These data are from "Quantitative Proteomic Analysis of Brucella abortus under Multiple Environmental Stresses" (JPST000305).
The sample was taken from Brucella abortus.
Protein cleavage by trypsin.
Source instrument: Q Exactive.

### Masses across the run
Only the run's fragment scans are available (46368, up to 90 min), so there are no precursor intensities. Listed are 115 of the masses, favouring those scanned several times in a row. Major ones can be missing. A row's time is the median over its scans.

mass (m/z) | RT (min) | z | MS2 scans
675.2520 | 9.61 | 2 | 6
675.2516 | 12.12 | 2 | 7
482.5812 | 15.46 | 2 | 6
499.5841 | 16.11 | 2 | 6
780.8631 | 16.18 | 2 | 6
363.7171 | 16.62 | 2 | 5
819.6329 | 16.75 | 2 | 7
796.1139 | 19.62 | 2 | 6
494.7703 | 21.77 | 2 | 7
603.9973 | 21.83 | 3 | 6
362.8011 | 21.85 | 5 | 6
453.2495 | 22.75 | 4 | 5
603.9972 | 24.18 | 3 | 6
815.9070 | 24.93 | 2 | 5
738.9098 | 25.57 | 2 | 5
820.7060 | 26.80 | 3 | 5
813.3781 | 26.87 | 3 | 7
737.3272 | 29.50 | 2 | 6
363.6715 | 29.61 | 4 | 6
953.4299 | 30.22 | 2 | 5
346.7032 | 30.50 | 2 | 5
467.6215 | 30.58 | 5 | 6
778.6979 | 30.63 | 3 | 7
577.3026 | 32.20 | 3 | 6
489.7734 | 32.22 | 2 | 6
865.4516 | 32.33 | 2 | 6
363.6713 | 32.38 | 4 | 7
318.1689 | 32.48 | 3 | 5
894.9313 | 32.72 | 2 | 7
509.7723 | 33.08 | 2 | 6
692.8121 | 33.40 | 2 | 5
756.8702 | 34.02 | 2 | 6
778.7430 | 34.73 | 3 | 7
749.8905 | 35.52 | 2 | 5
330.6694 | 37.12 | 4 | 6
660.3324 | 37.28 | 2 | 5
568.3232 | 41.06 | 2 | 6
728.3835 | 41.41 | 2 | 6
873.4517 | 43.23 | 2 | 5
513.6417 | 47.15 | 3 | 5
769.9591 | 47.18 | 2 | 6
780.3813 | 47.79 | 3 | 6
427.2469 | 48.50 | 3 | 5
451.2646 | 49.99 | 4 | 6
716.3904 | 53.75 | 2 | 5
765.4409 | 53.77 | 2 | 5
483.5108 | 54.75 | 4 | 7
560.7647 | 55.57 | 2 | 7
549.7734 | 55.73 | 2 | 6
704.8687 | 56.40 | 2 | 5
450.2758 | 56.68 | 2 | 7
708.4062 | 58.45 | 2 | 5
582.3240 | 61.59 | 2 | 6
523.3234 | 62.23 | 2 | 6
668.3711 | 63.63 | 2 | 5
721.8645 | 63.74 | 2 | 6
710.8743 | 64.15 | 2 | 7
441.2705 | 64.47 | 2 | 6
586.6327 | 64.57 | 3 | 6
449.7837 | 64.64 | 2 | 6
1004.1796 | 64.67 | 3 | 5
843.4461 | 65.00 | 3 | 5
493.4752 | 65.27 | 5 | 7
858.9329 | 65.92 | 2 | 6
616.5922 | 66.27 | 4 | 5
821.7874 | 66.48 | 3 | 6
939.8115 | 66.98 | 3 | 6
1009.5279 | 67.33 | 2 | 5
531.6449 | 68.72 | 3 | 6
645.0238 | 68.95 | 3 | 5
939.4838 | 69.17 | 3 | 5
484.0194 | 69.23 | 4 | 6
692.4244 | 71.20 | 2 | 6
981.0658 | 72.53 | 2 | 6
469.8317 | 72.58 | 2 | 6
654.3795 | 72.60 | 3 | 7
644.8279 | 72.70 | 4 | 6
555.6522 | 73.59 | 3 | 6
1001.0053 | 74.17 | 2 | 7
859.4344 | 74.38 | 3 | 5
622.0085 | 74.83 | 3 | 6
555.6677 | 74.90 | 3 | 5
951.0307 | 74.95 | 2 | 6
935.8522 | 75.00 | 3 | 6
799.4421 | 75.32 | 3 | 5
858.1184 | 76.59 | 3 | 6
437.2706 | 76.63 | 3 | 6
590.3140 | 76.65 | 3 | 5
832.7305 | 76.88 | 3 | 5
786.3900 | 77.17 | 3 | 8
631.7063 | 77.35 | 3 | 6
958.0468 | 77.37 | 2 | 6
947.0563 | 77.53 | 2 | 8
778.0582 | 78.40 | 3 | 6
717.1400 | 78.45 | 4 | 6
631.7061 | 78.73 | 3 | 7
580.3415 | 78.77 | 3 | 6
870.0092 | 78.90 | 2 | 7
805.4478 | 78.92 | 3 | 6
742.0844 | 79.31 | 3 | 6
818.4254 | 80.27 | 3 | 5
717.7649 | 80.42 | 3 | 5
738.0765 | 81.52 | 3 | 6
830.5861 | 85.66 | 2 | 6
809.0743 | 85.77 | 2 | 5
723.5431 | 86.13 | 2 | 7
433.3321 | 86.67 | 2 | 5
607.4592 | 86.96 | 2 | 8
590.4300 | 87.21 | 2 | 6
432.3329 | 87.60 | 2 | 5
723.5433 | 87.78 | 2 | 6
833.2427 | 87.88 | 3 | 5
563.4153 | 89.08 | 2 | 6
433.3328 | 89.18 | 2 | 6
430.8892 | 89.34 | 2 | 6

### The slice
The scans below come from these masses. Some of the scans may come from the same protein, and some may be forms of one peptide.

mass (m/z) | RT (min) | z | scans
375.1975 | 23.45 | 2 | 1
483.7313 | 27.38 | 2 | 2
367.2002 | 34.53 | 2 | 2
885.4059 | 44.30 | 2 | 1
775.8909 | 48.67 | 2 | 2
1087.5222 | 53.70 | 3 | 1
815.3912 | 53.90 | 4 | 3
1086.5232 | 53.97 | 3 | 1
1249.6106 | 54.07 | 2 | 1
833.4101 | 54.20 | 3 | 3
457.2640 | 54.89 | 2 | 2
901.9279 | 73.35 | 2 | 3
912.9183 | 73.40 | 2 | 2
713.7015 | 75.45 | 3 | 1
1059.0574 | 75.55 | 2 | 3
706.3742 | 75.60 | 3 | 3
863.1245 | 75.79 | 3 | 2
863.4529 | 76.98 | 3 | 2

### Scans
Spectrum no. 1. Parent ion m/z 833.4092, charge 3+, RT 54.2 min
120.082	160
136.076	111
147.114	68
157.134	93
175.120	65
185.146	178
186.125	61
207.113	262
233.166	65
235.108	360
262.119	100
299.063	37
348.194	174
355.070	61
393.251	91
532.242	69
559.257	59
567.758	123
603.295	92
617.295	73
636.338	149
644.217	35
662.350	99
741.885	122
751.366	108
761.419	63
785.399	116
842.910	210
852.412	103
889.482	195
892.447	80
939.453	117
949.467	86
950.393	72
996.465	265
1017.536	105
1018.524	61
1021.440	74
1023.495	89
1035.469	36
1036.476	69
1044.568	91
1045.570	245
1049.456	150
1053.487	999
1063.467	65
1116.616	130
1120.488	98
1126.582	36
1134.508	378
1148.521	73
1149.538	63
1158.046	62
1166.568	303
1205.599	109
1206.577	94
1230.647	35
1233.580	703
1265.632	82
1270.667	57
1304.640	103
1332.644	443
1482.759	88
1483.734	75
Peptide: LASEFEDRDAVVLGGSTDNEFVK (confidence 0.99)
Explained peaks:
m/z 147.114: y(1)
m/z 393.251: y(3)
m/z 636.338: y(5)
m/z 751.366: y(6)
m/z 852.412: y(7)
m/z 939.453: y(8)
m/z 996.465: y(9)
m/z 1053.487: y(10)
m/z 1166.568: y(11)
m/z 1265.632: y(12)
m/z 1063.467: b(9)
m/z 532.242: b(9)++
m/z 1134.508: b(10)
m/z 567.758: b(10)++
m/z 1233.580: b(11)
m/z 617.295: b(11)++
m/z 1332.644: b(12)
m/z 1035.469: y(10)-H2O
m/z 1036.476: y(10)-NH3
m/z 1149.538: y(11)-NH3
m/z 157.134: a(2)
m/z 120.082: immonium F

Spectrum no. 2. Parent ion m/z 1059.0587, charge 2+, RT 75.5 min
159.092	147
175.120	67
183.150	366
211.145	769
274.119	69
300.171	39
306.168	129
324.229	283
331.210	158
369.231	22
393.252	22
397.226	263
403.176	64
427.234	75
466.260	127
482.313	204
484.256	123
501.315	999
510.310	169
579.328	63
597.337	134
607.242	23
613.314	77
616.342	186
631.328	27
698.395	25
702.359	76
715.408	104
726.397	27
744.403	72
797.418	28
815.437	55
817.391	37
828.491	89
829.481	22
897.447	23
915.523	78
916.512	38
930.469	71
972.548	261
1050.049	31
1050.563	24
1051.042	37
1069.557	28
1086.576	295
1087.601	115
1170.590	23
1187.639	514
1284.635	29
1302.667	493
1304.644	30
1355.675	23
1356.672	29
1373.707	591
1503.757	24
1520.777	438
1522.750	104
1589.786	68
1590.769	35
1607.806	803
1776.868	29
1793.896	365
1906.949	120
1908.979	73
Peptide: LPIWSFADTNGSLVDGLGVR (confidence 0.99)
Explained peaks:
m/z 175.120: y(1)
m/z 331.210: y(3)
m/z 501.315: y(5)
m/z 616.342: y(6)
m/z 715.408: y(7)
m/z 828.491: y(8)
m/z 915.523: y(9)
m/z 972.548: y(10)
m/z 1086.576: y(11)
m/z 1187.639: y(12)
m/z 1302.667: y(13)
m/z 1373.707: y(14)
m/z 1520.777: y(15)
m/z 1607.806: y(16)
m/z 1793.896: y(17)
m/z 897.447: y(17)++
m/z 1906.949: y(18)
m/z 211.145: b(2)
m/z 324.229: b(3)
m/z 510.310: b(4)
m/z 597.337: b(5)
m/z 744.403: b(6)
m/z 815.437: b(7)
m/z 930.469: b(8)
m/z 698.395: y(7)-NH3
m/z 1069.557: y(11)-NH3
m/z 1355.675: y(14)-H2O
m/z 1356.672: y(14)-NH3
m/z 1503.757: y(15)-NH3
m/z 1589.786: y(16)-H2O
m/z 1590.769: y(16)-NH3
m/z 1776.868: y(17)-NH3
m/z 579.328: b(5)-H2O
m/z 726.397: b(6)-H2O
m/z 183.150: a(2)
m/z 482.313: a(4)
m/z 1050.049: p-H2O++
m/z 274.119: WS internal
m/z 300.171: IW internal
m/z 397.226: PIW internal
m/z 484.256: PIWS internal
m/z 631.328: PIWSF internal
m/z 702.359: PIWSFA internal
m/z 159.092: immonium W

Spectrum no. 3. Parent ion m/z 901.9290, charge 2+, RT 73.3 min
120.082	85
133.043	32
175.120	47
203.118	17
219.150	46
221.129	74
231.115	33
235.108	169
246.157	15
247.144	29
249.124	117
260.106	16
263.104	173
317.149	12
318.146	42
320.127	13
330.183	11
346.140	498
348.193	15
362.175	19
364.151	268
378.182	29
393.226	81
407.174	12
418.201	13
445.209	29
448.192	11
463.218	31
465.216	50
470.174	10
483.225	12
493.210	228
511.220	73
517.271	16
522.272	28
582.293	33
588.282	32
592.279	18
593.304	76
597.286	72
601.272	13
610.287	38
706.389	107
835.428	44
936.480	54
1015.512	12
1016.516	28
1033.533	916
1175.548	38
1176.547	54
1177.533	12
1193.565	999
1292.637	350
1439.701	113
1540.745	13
Peptide: DFTFVC[Carbamidomethyl]PTEIAEFAR (confidence 0.99)
Explained peaks:
m/z 175.120: y(1)
m/z 246.157: y(2)
m/z 393.226: y(3)
m/z 522.272: y(4)
m/z 593.304: y(5)
m/z 706.389: y(6)
m/z 835.428: y(7)
m/z 936.480: y(8)
m/z 1033.533: y(9)
m/z 517.271: y(9)++
m/z 1193.565: y(10)
m/z 597.286: y(10)++
m/z 1292.637: y(11)
m/z 1439.701: y(12)
m/z 1540.745: y(13)
m/z 263.104: b(2)
m/z 364.151: b(3)
m/z 511.220: b(4)
m/z 610.287: b(5)
m/z 1016.516: y(9)-NH3
m/z 1175.548: y(10)-H2O
m/z 1176.547: y(10)-NH3
m/z 588.282: y(10)-H2O++
m/z 346.140: b(3)-H2O
m/z 493.210: b(4)-H2O
m/z 592.279: b(5)-H2O
m/z 235.108: a(2)
m/z 483.225: a(4)
m/z 582.293: a(5)
m/z 219.150: FV-CO internal
m/z 221.129: FT-CO internal
m/z 231.115: FT-H2O internal
m/z 247.144: FV internal
m/z 249.124: FT internal
m/z 260.106: VC[Carbamidomethyl] internal
m/z 330.183: TFV-H2O internal
m/z 348.193: TFV internal
m/z 407.174: FVC[Carbamidomethyl] internal
m/z 120.082: immonium F
m/z 133.043: immonium C(cam)

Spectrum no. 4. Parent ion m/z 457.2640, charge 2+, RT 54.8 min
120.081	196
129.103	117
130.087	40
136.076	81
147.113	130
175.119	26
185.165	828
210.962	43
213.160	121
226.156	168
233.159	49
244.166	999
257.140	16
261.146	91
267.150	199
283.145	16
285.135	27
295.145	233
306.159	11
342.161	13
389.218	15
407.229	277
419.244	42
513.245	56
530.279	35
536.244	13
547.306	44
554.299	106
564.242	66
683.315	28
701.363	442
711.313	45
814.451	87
Peptide: VIFFYPK (confidence 0.99)
Explained peaks:
m/z 147.113: y(1)
m/z 244.166: y(2)
m/z 407.229: y(3)
m/z 554.299: y(4)
m/z 701.363: y(5)
m/z 814.451: y(6)
m/z 213.160: b(2)
m/z 129.103: y(1)-H2O
m/z 130.087: y(1)-NH3
m/z 226.156: y(2)-H2O
m/z 389.218: y(3)-H2O
m/z 185.165: a(2)
m/z 267.150: FF-CO internal
m/z 295.145: FF internal
m/z 120.081: immonium F
m/z 136.076: immonium Y

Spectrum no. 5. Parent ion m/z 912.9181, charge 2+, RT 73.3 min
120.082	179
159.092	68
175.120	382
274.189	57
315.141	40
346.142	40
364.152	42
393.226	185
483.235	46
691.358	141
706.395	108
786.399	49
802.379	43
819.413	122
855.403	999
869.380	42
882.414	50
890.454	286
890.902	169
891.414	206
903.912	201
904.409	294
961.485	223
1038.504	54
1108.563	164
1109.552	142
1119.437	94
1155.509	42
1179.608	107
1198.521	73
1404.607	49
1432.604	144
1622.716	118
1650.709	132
Peptide: DFTFVC[Carbamidomethyl]PTEIAEFAR and a sodium ion in place of a proton (+21.982 Da), position not fixed by the fragments (confidence 0.40)
Explained peaks:
m/z 175.120: y(1)
m/z 393.226: y(3)
m/z 706.395: y(6)
m/z 855.403: y(14)++
m/z 364.152: b(3)
m/z 1119.437: b(9)
m/z 1432.604: b(12)
m/z 1650.709: b(14)
m/z 1038.504: y(9)-NH3
m/z 1198.521: y(10)-NH3
m/z 346.142: b(3)-H2O
m/z 1404.607: a(12)
m/z 1622.716: a(14)
m/z 903.912: p-H2O++
m/z 904.409: p-NH3++
m/z 120.082: immonium F

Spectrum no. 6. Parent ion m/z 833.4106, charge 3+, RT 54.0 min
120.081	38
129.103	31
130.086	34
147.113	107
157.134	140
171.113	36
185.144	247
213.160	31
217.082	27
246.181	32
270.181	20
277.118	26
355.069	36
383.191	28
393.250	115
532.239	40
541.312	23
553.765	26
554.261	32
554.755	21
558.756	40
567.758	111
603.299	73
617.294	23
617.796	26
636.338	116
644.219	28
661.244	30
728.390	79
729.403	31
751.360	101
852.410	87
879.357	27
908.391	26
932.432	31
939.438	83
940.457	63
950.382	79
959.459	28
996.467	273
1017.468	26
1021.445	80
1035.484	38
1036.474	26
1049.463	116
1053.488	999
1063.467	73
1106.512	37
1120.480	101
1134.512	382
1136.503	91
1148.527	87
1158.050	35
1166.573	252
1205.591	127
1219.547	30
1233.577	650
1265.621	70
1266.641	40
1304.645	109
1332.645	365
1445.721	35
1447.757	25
The same precursor as scan 1 and at about the same time. The peaks in common include that scan's y(3), y(5), y(6), y(7), y(8), y(9), y(10) and y(11).
Peptide: LASEFEDRDAVVLGGSTDNEFVK (confidence 0.99)
Explained peaks:
m/z 147.113: y(1)
m/z 246.181: y(2)
m/z 393.250: y(3)
m/z 636.338: y(5)
m/z 751.360: y(6)
m/z 852.410: y(7)
m/z 939.438: y(8)
m/z 996.467: y(9)
m/z 1053.488: y(10)
m/z 1166.573: y(11)
m/z 1063.467: b(9)
m/z 532.239: b(9)++
m/z 1134.512: b(10)
m/z 567.758: b(10)++
m/z 1233.577: b(11)
m/z 617.294: b(11)++
m/z 1332.645: b(12)
m/z 1445.721: b(13)
m/z 129.103: y(1)-H2O
m/z 130.086: y(1)-NH3
m/z 1035.484: y(10)-H2O
m/z 383.191: b(4)-H2O
m/z 558.756: b(10)-H2O++
m/z 157.134: a(2)
m/z 1106.512: a(10)
m/z 1304.645: a(12)
m/z 171.113: AV internal
m/z 213.160: VL internal
m/z 217.082: SE internal
m/z 270.181: AVV internal
m/z 277.118: EF internal
m/z 120.081: immonium F
m/z 617.796: b(11)++ M+1

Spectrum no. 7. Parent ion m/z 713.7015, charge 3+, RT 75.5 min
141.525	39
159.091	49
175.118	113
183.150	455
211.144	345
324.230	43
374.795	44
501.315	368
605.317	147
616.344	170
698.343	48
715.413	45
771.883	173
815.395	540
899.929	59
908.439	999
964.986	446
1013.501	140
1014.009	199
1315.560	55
Compared with scan 2, this peptide measures about 21.98 Da heavier. Recurring here: scan 2's b(2), b(3), y(1), y(5), y(6) and y(7). Shifted by that mass, divided by the ion's charge: that scan's y(17)++ to 908.439.
Peptide: LPIWSFADTNGSLVDGLGVR and a sodium ion in place of a proton (+21.982 Da), position not fixed by the fragments (confidence 0.90)
Explained peaks:
m/z 175.118: y(1)
m/z 501.315: y(5)
m/z 616.344: y(6)
m/z 715.413: y(7)
m/z 698.343: y(14)++
m/z 771.883: y(15)++
m/z 815.395: y(16)++
m/z 908.439: y(17)++
m/z 964.986: y(18)++
m/z 1013.501: y(19)++
m/z 211.144: b(2)
m/z 324.230: b(3)
m/z 899.929: y(17)-NH3++
m/z 183.150: a(2)
m/z 159.091: immonium W
m/z 1014.009: y(19)++ M+1

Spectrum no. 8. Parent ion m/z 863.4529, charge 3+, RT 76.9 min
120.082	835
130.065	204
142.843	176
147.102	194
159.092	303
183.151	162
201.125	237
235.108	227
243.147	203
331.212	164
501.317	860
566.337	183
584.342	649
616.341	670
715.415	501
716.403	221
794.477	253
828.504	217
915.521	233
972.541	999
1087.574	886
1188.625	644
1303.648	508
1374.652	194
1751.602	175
Relative to scan 2, this peptide measures about 471.23 Da heavier. Shared peaks include scan 2's y(3), y(5), y(6), y(7), y(8), y(9) and y(10).
Peptide: DLNKLPIWSFADTN[Deamidated]GSLVDGLGVR (confidence 0.99)
Explained peaks:
m/z 331.212: y(3)
m/z 501.317: y(5)
m/z 616.341: y(6)
m/z 715.415: y(7)
m/z 828.504: y(8)
m/z 915.521: y(9)
m/z 972.541: y(10)
m/z 1087.574: y(11)
m/z 1188.625: y(12)
m/z 1303.648: y(13)
m/z 584.342: b(5)
m/z 794.477: b(7)
m/z 566.337: b(5)-H2O
m/z 201.125: a(2)
m/z 235.108: SF internal
m/z 243.147: NK internal
m/z 120.082: immonium F
m/z 159.092: immonium W

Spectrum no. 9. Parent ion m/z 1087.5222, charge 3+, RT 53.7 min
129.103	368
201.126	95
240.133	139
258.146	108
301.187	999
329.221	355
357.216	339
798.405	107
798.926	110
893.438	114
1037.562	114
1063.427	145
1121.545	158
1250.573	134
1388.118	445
Peptide: VTGVKPGFNHHEEN[Deamidated]GVSAFEEVTEQSFPGK as its M+2 isotope (confidence 0.80); VTGVKPGFN[Deamidated]HHEENGVSAFEEVTEQSFPGK as its M+2 isotope (confidence 0.10)
Explained peaks for the leading candidate:
m/z 301.187: y(3)
m/z 893.438: y(8)
m/z 1121.545: y(10)
m/z 1250.573: y(11)
m/z 201.126: b(2)
m/z 258.146: b(3)
m/z 357.216: b(4)
m/z 1037.562: b(10)
m/z 129.103: y(1)-H2O
m/z 240.133: b(3)-H2O
m/z 329.221: a(4)

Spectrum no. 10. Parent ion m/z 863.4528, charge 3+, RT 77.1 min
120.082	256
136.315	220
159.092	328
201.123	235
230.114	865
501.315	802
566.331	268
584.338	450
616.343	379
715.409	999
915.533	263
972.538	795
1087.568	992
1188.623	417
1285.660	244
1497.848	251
The same precursor as scan 8 and at about the same time. Shared peaks include scan 8's b(5), y(5), y(6), y(7), y(9), y(10), y(11) and y(12).
Peptide: DLNKLPIWSFADTN[Deamidated]GSLVDGLGVR (confidence 0.90)
Explained peaks:
m/z 501.315: y(5)
m/z 616.343: y(6)
m/z 715.409: y(7)
m/z 915.533: y(9)
m/z 972.538: y(10)
m/z 1087.568: y(11)
m/z 1188.623: y(12)
m/z 584.338: b(5)
m/z 1285.660: y(13)-H2O
m/z 566.331: b(5)-H2O
m/z 201.123: a(2)
m/z 120.082: immonium F
m/z 159.092: immonium W

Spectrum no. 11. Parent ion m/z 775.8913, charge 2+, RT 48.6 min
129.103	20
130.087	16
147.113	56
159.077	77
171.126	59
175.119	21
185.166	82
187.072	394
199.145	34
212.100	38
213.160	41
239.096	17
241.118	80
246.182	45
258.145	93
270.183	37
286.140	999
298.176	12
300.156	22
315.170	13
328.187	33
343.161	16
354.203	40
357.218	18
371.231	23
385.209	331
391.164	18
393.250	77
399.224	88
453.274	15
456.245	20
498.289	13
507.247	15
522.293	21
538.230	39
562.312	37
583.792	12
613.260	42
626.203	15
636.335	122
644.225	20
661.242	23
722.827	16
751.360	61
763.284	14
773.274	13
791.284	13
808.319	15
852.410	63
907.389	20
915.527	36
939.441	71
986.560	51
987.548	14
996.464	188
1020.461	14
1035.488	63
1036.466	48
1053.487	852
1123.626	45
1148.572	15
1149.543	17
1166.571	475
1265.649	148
Against scan 1, the neutral mass is about 947.44 Da lighter. Shared peaks include that scan's y(5), y(6), y(7), y(8), y(9), y(10), y(11) and y(12). Shifted by that mass: scan 1's b(10) to 187.072 (b(2) here), b(11) to 286.140 (b(3) here), b(12) to 385.209 (b(4) here).
Peptide: DAVVLGGSTDNEFVK (confidence 0.99)
Explained peaks:
m/z 147.113: y(1)
m/z 246.182: y(2)
m/z 393.250: y(3)
m/z 522.293: y(4)
m/z 636.335: y(5)
m/z 751.360: y(6)
m/z 852.410: y(7)
m/z 939.441: y(8)
m/z 996.464: y(9)
m/z 1053.487: y(10)
m/z 1166.571: y(11)
m/z 583.792: y(11)++
m/z 1265.649: y(12)
m/z 187.072: b(2)
m/z 286.140: b(3)
m/z 385.209: b(4)
m/z 498.289: b(5)
m/z 129.103: y(1)-H2O
m/z 130.087: y(1)-NH3
m/z 1036.466: y(10)-NH3
m/z 1148.572: y(11)-H2O
m/z 1149.543: y(11)-NH3
m/z 159.077: a(2)
m/z 258.145: a(3)
m/z 185.166: VL-CO internal
m/z 199.145: VV internal
m/z 213.160: VL internal
m/z 270.183: AVV internal
m/z 391.164: NEF internal

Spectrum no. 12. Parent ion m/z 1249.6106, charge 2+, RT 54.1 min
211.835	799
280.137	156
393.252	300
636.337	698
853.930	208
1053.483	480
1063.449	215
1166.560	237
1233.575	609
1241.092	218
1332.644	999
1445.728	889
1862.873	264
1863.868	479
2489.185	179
Same neutral mass as scan 1, at another charge and at about the same time. Shared peaks include scan 1's b(9), b(11), b(12), y(3), y(5), y(10) and y(11).
Peptide: LASEFEDRDAVVLGGSTDNEFVK (confidence 0.90)
Explained peaks:
m/z 393.252: y(3)
m/z 636.337: y(5)
m/z 1053.483: y(10)
m/z 1166.560: y(11)
m/z 853.930: y(16)++
m/z 1063.449: b(9)
m/z 1233.575: b(11)
m/z 1332.644: b(12)
m/z 1445.728: b(13)
m/z 1862.873: b(18)
m/z 1241.092: p-NH3++
m/z 1863.868: b(18) M+1

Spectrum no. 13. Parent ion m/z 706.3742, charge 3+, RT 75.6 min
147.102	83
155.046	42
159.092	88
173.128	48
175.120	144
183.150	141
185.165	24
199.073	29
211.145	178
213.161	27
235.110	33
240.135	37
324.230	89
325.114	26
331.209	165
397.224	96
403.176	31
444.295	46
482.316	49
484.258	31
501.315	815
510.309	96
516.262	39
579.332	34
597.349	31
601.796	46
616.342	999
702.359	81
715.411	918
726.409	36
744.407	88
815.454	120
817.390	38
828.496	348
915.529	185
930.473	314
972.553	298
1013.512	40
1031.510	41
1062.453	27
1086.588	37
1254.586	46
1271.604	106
Same neutral mass as scan 2, in a different charge state and at about the same time. Shared peaks include scan 2's y(3), y(5), y(6), y(7), y(8), y(9), y(10) and y(11).
Peptide: LPIWSFADTNGSLVDGLGVR (confidence 0.99)
Explained peaks:
m/z 175.120: y(1)
m/z 331.209: y(3)
m/z 444.295: y(4)
m/z 501.315: y(5)
m/z 616.342: y(6)
m/z 715.411: y(7)
m/z 828.496: y(8)
m/z 915.529: y(9)
m/z 972.553: y(10)
m/z 1086.588: y(11)
m/z 211.145: b(2)
m/z 324.230: b(3)
m/z 510.309: b(4)
m/z 744.407: b(6)
m/z 815.454: b(7)
m/z 930.473: b(8)
m/z 579.332: b(5)-H2O
m/z 1013.512: b(9)-H2O
m/z 1271.604: b(12)-H2O
m/z 183.150: a(2)
m/z 482.316: a(4)
m/z 185.165: LV-CO internal
m/z 213.161: LV internal
m/z 235.110: SF internal
m/z 397.224: PIW internal
m/z 484.258: PIWS internal
m/z 702.359: PIWSFA internal
m/z 159.092: immonium W

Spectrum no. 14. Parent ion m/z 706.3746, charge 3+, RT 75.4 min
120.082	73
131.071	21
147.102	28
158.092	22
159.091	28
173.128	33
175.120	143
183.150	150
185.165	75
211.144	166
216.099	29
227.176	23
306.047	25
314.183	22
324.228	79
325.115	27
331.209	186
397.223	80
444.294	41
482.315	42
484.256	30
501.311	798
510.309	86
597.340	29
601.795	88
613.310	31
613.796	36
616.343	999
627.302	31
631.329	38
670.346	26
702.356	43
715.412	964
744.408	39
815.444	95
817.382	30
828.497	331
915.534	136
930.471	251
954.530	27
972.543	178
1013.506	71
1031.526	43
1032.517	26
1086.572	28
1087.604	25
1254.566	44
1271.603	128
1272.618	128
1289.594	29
The same neutral mass as scan 2, at another charge and at about the same time. Shared peaks include that scan's y(1), y(3), y(5), y(6), y(7), y(8), y(9) and y(10).
Peptide: LPIWSFADTNGSLVDGLGVR (confidence 0.99)
Explained peaks:
m/z 175.120: y(1)
m/z 331.209: y(3)
m/z 444.294: y(4)
m/z 501.311: y(5)
m/z 616.343: y(6)
m/z 715.412: y(7)
m/z 828.497: y(8)
m/z 915.534: y(9)
m/z 972.543: y(10)
m/z 211.144: b(2)
m/z 324.228: b(3)
m/z 510.309: b(4)
m/z 597.340: b(5)
m/z 744.408: b(6)
m/z 815.444: b(7)
m/z 930.471: b(8)
m/z 1031.526: b(9)
m/z 158.092: y(1)-NH3
m/z 314.183: y(3)-NH3
m/z 954.530: y(10)-H2O
m/z 1013.506: b(9)-H2O
m/z 1271.603: b(12)-H2O
m/z 183.150: a(2)
m/z 482.315: a(4)
m/z 216.099: TN internal
m/z 397.223: PIW internal
m/z 484.256: PIWS internal
m/z 631.329: PIWSF internal
m/z 120.082: immonium F
m/z 159.091: immonium W

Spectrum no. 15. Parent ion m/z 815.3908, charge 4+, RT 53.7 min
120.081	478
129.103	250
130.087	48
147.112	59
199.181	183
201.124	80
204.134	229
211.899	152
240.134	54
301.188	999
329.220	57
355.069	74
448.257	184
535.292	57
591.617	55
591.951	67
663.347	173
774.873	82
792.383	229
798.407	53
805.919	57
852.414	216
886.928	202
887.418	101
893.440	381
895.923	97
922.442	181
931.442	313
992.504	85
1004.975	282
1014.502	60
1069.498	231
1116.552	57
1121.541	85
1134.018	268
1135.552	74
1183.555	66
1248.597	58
Peptide: VTGVKPGFNHHEEN[Deamidated]GVSAFEEVTEQSFPGK (confidence 0.80); VTGVKPGFN[Deamidated]HHEENGVSAFEEVTEQSFPGK (confidence 0.15)
The site of the modification is ambiguous.
Explained peaks for the leading candidate:
m/z 147.112: y(1)
m/z 204.134: y(2)
m/z 301.188: y(3)
m/z 448.257: y(4)
m/z 535.292: y(5)
m/z 663.347: y(6)
m/z 792.383: y(7)
m/z 893.440: y(8)
m/z 992.504: y(9)
m/z 1121.541: y(10)
m/z 201.124: b(2)
m/z 852.414: b(16)++
m/z 895.923: b(17)++
m/z 931.442: b(18)++
m/z 1004.975: b(19)++
m/z 1069.498: b(20)++
m/z 1134.018: b(21)++
m/z 1183.555: b(22)++
m/z 129.103: y(1)-H2O
m/z 130.087: y(1)-NH3
m/z 240.134: b(3)-H2O
m/z 886.928: b(17)-H2O++
m/z 887.418: b(17)-NH3++
m/z 922.442: b(18)-H2O++
m/z 120.081: immonium F

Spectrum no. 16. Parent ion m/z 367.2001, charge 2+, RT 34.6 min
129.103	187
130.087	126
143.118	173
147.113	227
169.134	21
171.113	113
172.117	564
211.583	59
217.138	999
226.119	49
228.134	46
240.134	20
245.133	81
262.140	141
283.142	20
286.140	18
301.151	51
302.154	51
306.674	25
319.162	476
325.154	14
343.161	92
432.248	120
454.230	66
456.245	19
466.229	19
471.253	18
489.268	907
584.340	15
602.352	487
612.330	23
Peptide: MLGIGDK (confidence 0.99)
Explained peaks:
m/z 147.113: y(1)
m/z 262.140: y(2)
m/z 319.162: y(3)
m/z 432.248: y(4)
m/z 489.268: y(5)
m/z 602.352: y(6)
m/z 245.133: b(2)
m/z 302.154: b(3)
m/z 129.103: y(1)-H2O
m/z 130.087: y(1)-NH3
m/z 301.151: y(3)-H2O
m/z 471.253: y(5)-H2O
m/z 584.340: y(6)-H2O
m/z 217.138: a(2)
m/z 143.118: LG-CO internal
m/z 171.113: LG internal
m/z 228.134: GIG internal
m/z 286.140: IGD internal
m/z 343.161: GIGD internal

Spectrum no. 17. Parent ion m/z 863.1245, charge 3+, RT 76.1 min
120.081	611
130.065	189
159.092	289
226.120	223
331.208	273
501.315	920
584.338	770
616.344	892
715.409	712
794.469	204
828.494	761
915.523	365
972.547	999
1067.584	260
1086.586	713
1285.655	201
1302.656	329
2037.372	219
Compared with scan 10, this peptide measures about 0.98 Da lighter. The peaks in common include that scan's b(5), y(5), y(6), y(7), y(9) and y(10). Shifted by that mass: that scan's y(11) to 1086.586.
Peptide: DLNKLPIWSFADTNGSLVDGLGVR (confidence 0.99)
Explained peaks:
m/z 331.208: y(3)
m/z 501.315: y(5)
m/z 616.344: y(6)
m/z 715.409: y(7)
m/z 828.494: y(8)
m/z 915.523: y(9)
m/z 972.547: y(10)
m/z 1086.586: y(11)
m/z 1302.656: y(13)
m/z 584.338: b(5)
m/z 794.469: b(7)
m/z 1067.584: b(9)
m/z 120.081: immonium F
m/z 159.092: immonium W

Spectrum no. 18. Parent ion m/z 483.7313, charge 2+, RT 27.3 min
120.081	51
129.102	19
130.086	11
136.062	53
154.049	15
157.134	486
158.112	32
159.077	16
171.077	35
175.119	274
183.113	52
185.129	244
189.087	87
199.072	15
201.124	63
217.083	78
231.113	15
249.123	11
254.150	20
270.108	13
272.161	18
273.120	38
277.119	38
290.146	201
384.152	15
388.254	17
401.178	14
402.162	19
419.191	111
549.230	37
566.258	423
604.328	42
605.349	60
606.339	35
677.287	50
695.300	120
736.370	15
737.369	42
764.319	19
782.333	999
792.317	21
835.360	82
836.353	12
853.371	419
Peptide: LASEFEDR (confidence 0.99)
Explained peaks:
m/z 175.119: y(1)
m/z 290.146: y(2)
m/z 419.191: y(3)
m/z 566.258: y(4)
m/z 695.300: y(5)
m/z 782.333: y(6)
m/z 853.371: y(7)
m/z 185.129: b(2)
m/z 272.161: b(3)
m/z 273.120: y(2)-NH3
m/z 401.178: y(3)-H2O
m/z 402.162: y(3)-NH3
m/z 549.230: y(4)-NH3
m/z 677.287: y(5)-H2O
m/z 764.319: y(6)-H2O
m/z 835.360: y(7)-H2O
m/z 254.150: b(3)-H2O
m/z 157.134: a(2)
m/z 159.077: AS internal
m/z 189.087: SE-CO internal
m/z 199.072: SE-H2O internal
m/z 217.083: SE internal
m/z 249.123: EF-CO internal
m/z 277.119: EF internal
m/z 120.081: immonium F

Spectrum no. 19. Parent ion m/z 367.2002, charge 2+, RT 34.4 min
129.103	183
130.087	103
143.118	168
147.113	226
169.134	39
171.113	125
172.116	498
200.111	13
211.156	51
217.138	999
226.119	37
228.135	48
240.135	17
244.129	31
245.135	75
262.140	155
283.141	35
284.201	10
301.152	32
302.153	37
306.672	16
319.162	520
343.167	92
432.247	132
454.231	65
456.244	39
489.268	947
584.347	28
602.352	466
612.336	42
Same precursor as scan 16 and at about the same time. The peaks in common include that scan's b(2), b(3), y(1), y(2), y(3), y(4), y(5) and y(6).
Peptide: MLGIGDK (confidence 0.99)
Explained peaks:
m/z 147.113: y(1)
m/z 262.140: y(2)
m/z 319.162: y(3)
m/z 432.247: y(4)
m/z 489.268: y(5)
m/z 602.352: y(6)
m/z 245.135: b(2)
m/z 302.153: b(3)
m/z 129.103: y(1)-H2O
m/z 130.087: y(1)-NH3
m/z 244.129: y(2)-H2O
m/z 301.152: y(3)-H2O
m/z 584.347: y(6)-H2O
m/z 217.138: a(2)
m/z 143.118: LG-CO internal
m/z 171.113: LG internal
m/z 228.135: GIG internal

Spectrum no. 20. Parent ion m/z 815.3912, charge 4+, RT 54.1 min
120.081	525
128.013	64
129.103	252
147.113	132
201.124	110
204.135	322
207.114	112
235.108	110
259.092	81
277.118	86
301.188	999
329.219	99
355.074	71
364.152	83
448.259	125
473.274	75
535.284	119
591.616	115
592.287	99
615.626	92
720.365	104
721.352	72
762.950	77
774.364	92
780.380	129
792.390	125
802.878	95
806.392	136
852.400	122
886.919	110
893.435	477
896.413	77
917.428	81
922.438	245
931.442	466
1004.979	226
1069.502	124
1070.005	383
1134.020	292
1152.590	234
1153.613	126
Peptide: VTGVKPGFNHHEEN[Deamidated]GVSAFEEVTEQSFPGK (confidence 0.75); VTGVKPGFN[Deamidated]HHEENGVSAFEEVTEQSFPGK (confidence 0.20)
The site of the modification is ambiguous.
Explained peaks for the leading candidate:
m/z 147.113: y(1)
m/z 204.135: y(2)
m/z 301.188: y(3)
m/z 448.259: y(4)
m/z 535.284: y(5)
m/z 792.390: y(7)
m/z 893.435: y(8)
m/z 201.124: b(2)
m/z 774.364: b(14)++
m/z 802.878: b(15)++
m/z 852.400: b(16)++
m/z 931.442: b(18)++
m/z 1004.979: b(19)++
m/z 1069.502: b(20)++
m/z 1134.020: b(21)++
m/z 129.103: y(1)-H2O
m/z 886.919: b(17)-H2O++
m/z 922.438: b(18)-H2O++
m/z 207.114: SF-CO internal
m/z 235.108: SF internal
m/z 259.092: EE internal
m/z 277.118: FE internal
m/z 120.081: immonium F

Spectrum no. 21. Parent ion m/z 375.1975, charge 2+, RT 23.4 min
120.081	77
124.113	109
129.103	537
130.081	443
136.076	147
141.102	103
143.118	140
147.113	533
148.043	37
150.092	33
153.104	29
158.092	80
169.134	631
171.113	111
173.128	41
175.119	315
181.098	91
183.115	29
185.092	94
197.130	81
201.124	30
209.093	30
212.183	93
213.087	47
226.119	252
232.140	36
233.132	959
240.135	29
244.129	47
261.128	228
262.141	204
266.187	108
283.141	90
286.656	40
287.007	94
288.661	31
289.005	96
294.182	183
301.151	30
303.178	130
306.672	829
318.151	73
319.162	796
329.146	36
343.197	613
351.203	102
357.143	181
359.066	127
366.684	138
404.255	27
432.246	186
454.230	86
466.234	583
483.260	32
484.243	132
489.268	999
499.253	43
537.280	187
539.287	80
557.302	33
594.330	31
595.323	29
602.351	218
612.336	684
Relative to scan 19, the neutral mass is about 15.99 Da heavier. Shared peaks include that scan's y(1), y(2), y(3), y(4), y(5) and y(6). Moved by the same mass: that scan's b(2) to 261.128, b(3) to 318.151.
Peptide: M[Oxidation]LGIGDK (confidence 0.99)
Explained peaks:
m/z 147.113: y(1)
m/z 262.141: y(2)
m/z 319.162: y(3)
m/z 432.246: y(4)
m/z 489.268: y(5)
m/z 602.351: y(6)
m/z 261.128: b(2)
m/z 318.151: b(3)
m/z 129.103: y(1)-H2O
m/z 244.129: y(2)-H2O
m/z 301.151: y(3)-H2O
m/z 197.130: b(2)-CH4SO
m/z 539.287: b(6)-CH4SO
m/z 233.132: a(2)
m/z 343.197: p-CH4SO++
m/z 366.684: p-NH3++

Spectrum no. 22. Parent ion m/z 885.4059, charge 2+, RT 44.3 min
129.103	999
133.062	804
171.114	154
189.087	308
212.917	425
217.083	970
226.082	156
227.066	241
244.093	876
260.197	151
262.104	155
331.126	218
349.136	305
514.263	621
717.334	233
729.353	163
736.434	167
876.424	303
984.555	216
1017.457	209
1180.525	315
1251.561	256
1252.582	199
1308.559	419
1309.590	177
Peptide: none found

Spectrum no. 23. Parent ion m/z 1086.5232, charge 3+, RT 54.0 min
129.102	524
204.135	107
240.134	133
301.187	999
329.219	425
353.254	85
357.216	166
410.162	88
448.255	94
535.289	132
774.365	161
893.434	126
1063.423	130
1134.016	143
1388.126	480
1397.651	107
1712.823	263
Peptide: VTGVKPGFNHHEENGVSAFEEVTEQSFPGK (confidence 0.60)
Explained peaks:
m/z 204.135: y(2)
m/z 301.187: y(3)
m/z 448.255: y(4)
m/z 535.289: y(5)
m/z 893.434: y(8)
m/z 1397.651: y(12)
m/z 357.216: b(4)
m/z 129.102: y(1)-H2O
m/z 240.134: b(3)-H2O
m/z 329.219: a(4)

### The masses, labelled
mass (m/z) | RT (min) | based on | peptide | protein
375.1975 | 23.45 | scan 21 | M[Oxidation]LGIGDK | ahpC
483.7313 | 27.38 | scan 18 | LASEFEDR | ahpC
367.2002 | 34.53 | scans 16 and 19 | MLGIGDK | ahpC
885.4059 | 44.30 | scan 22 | not assigned | -
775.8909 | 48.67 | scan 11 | DAVVLGGSTDNEFVK | ahpC
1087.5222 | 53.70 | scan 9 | VTGVKPGFNHHEEN[Deamidated]GVSAFEEVTEQSFPGK as its M+2 isotope (uncertain) | ahpC
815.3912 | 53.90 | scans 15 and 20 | VTGVKPGFNHHEEN[Deamidated]GVSAFEEVTEQSFPGK (site uncertain) | ahpC
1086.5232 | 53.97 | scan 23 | VTGVKPGFNHHEENGVSAFEEVTEQSFPGK (uncertain) | ahpC, if the peptide is right
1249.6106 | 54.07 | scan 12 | LASEFEDRDAVVLGGSTDNEFVK | ahpC
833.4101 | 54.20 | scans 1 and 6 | LASEFEDRDAVVLGGSTDNEFVK | ahpC
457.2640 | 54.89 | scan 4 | VIFFYPK | ahpC
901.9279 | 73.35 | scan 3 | DFTFVC[Carbamidomethyl]PTEIAEFAR | ahpC
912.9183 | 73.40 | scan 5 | DFTFVC[Carbamidomethyl]PTEIAEFAR with a sodium ion in place of a proton (+21.982 Da) (unlocalised) (only a guess) | ahpC, if the peptide is right
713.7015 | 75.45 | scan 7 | LPIWSFADTNGSLVDGLGVR + a sodium ion in place of a proton (+21.982 Da) (site open) | ahpC
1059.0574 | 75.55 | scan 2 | LPIWSFADTNGSLVDGLGVR | ahpC
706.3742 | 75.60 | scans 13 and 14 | LPIWSFADTNGSLVDGLGVR | ahpC
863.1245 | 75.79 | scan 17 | DLNKLPIWSFADTNGSLVDGLGVR | ahpC
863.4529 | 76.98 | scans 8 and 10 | DLNKLPIWSFADTN[Deamidated]GSLVDGLGVR | ahpC

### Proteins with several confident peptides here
- Scans 1, 2, 3, 4, 6, 7, 8, 9, 10, 11, 12, 13, 14, 15, 16, 17, 18, 19, 20 and 21: 9 peptides of Alkyl hydroperoxide reductase C (ahpC, Q578J3). These scans cover residues 1-7, 13-42, 45-89 and 98-121 of its 184 residues. Scans 5 and 23 may belong here too.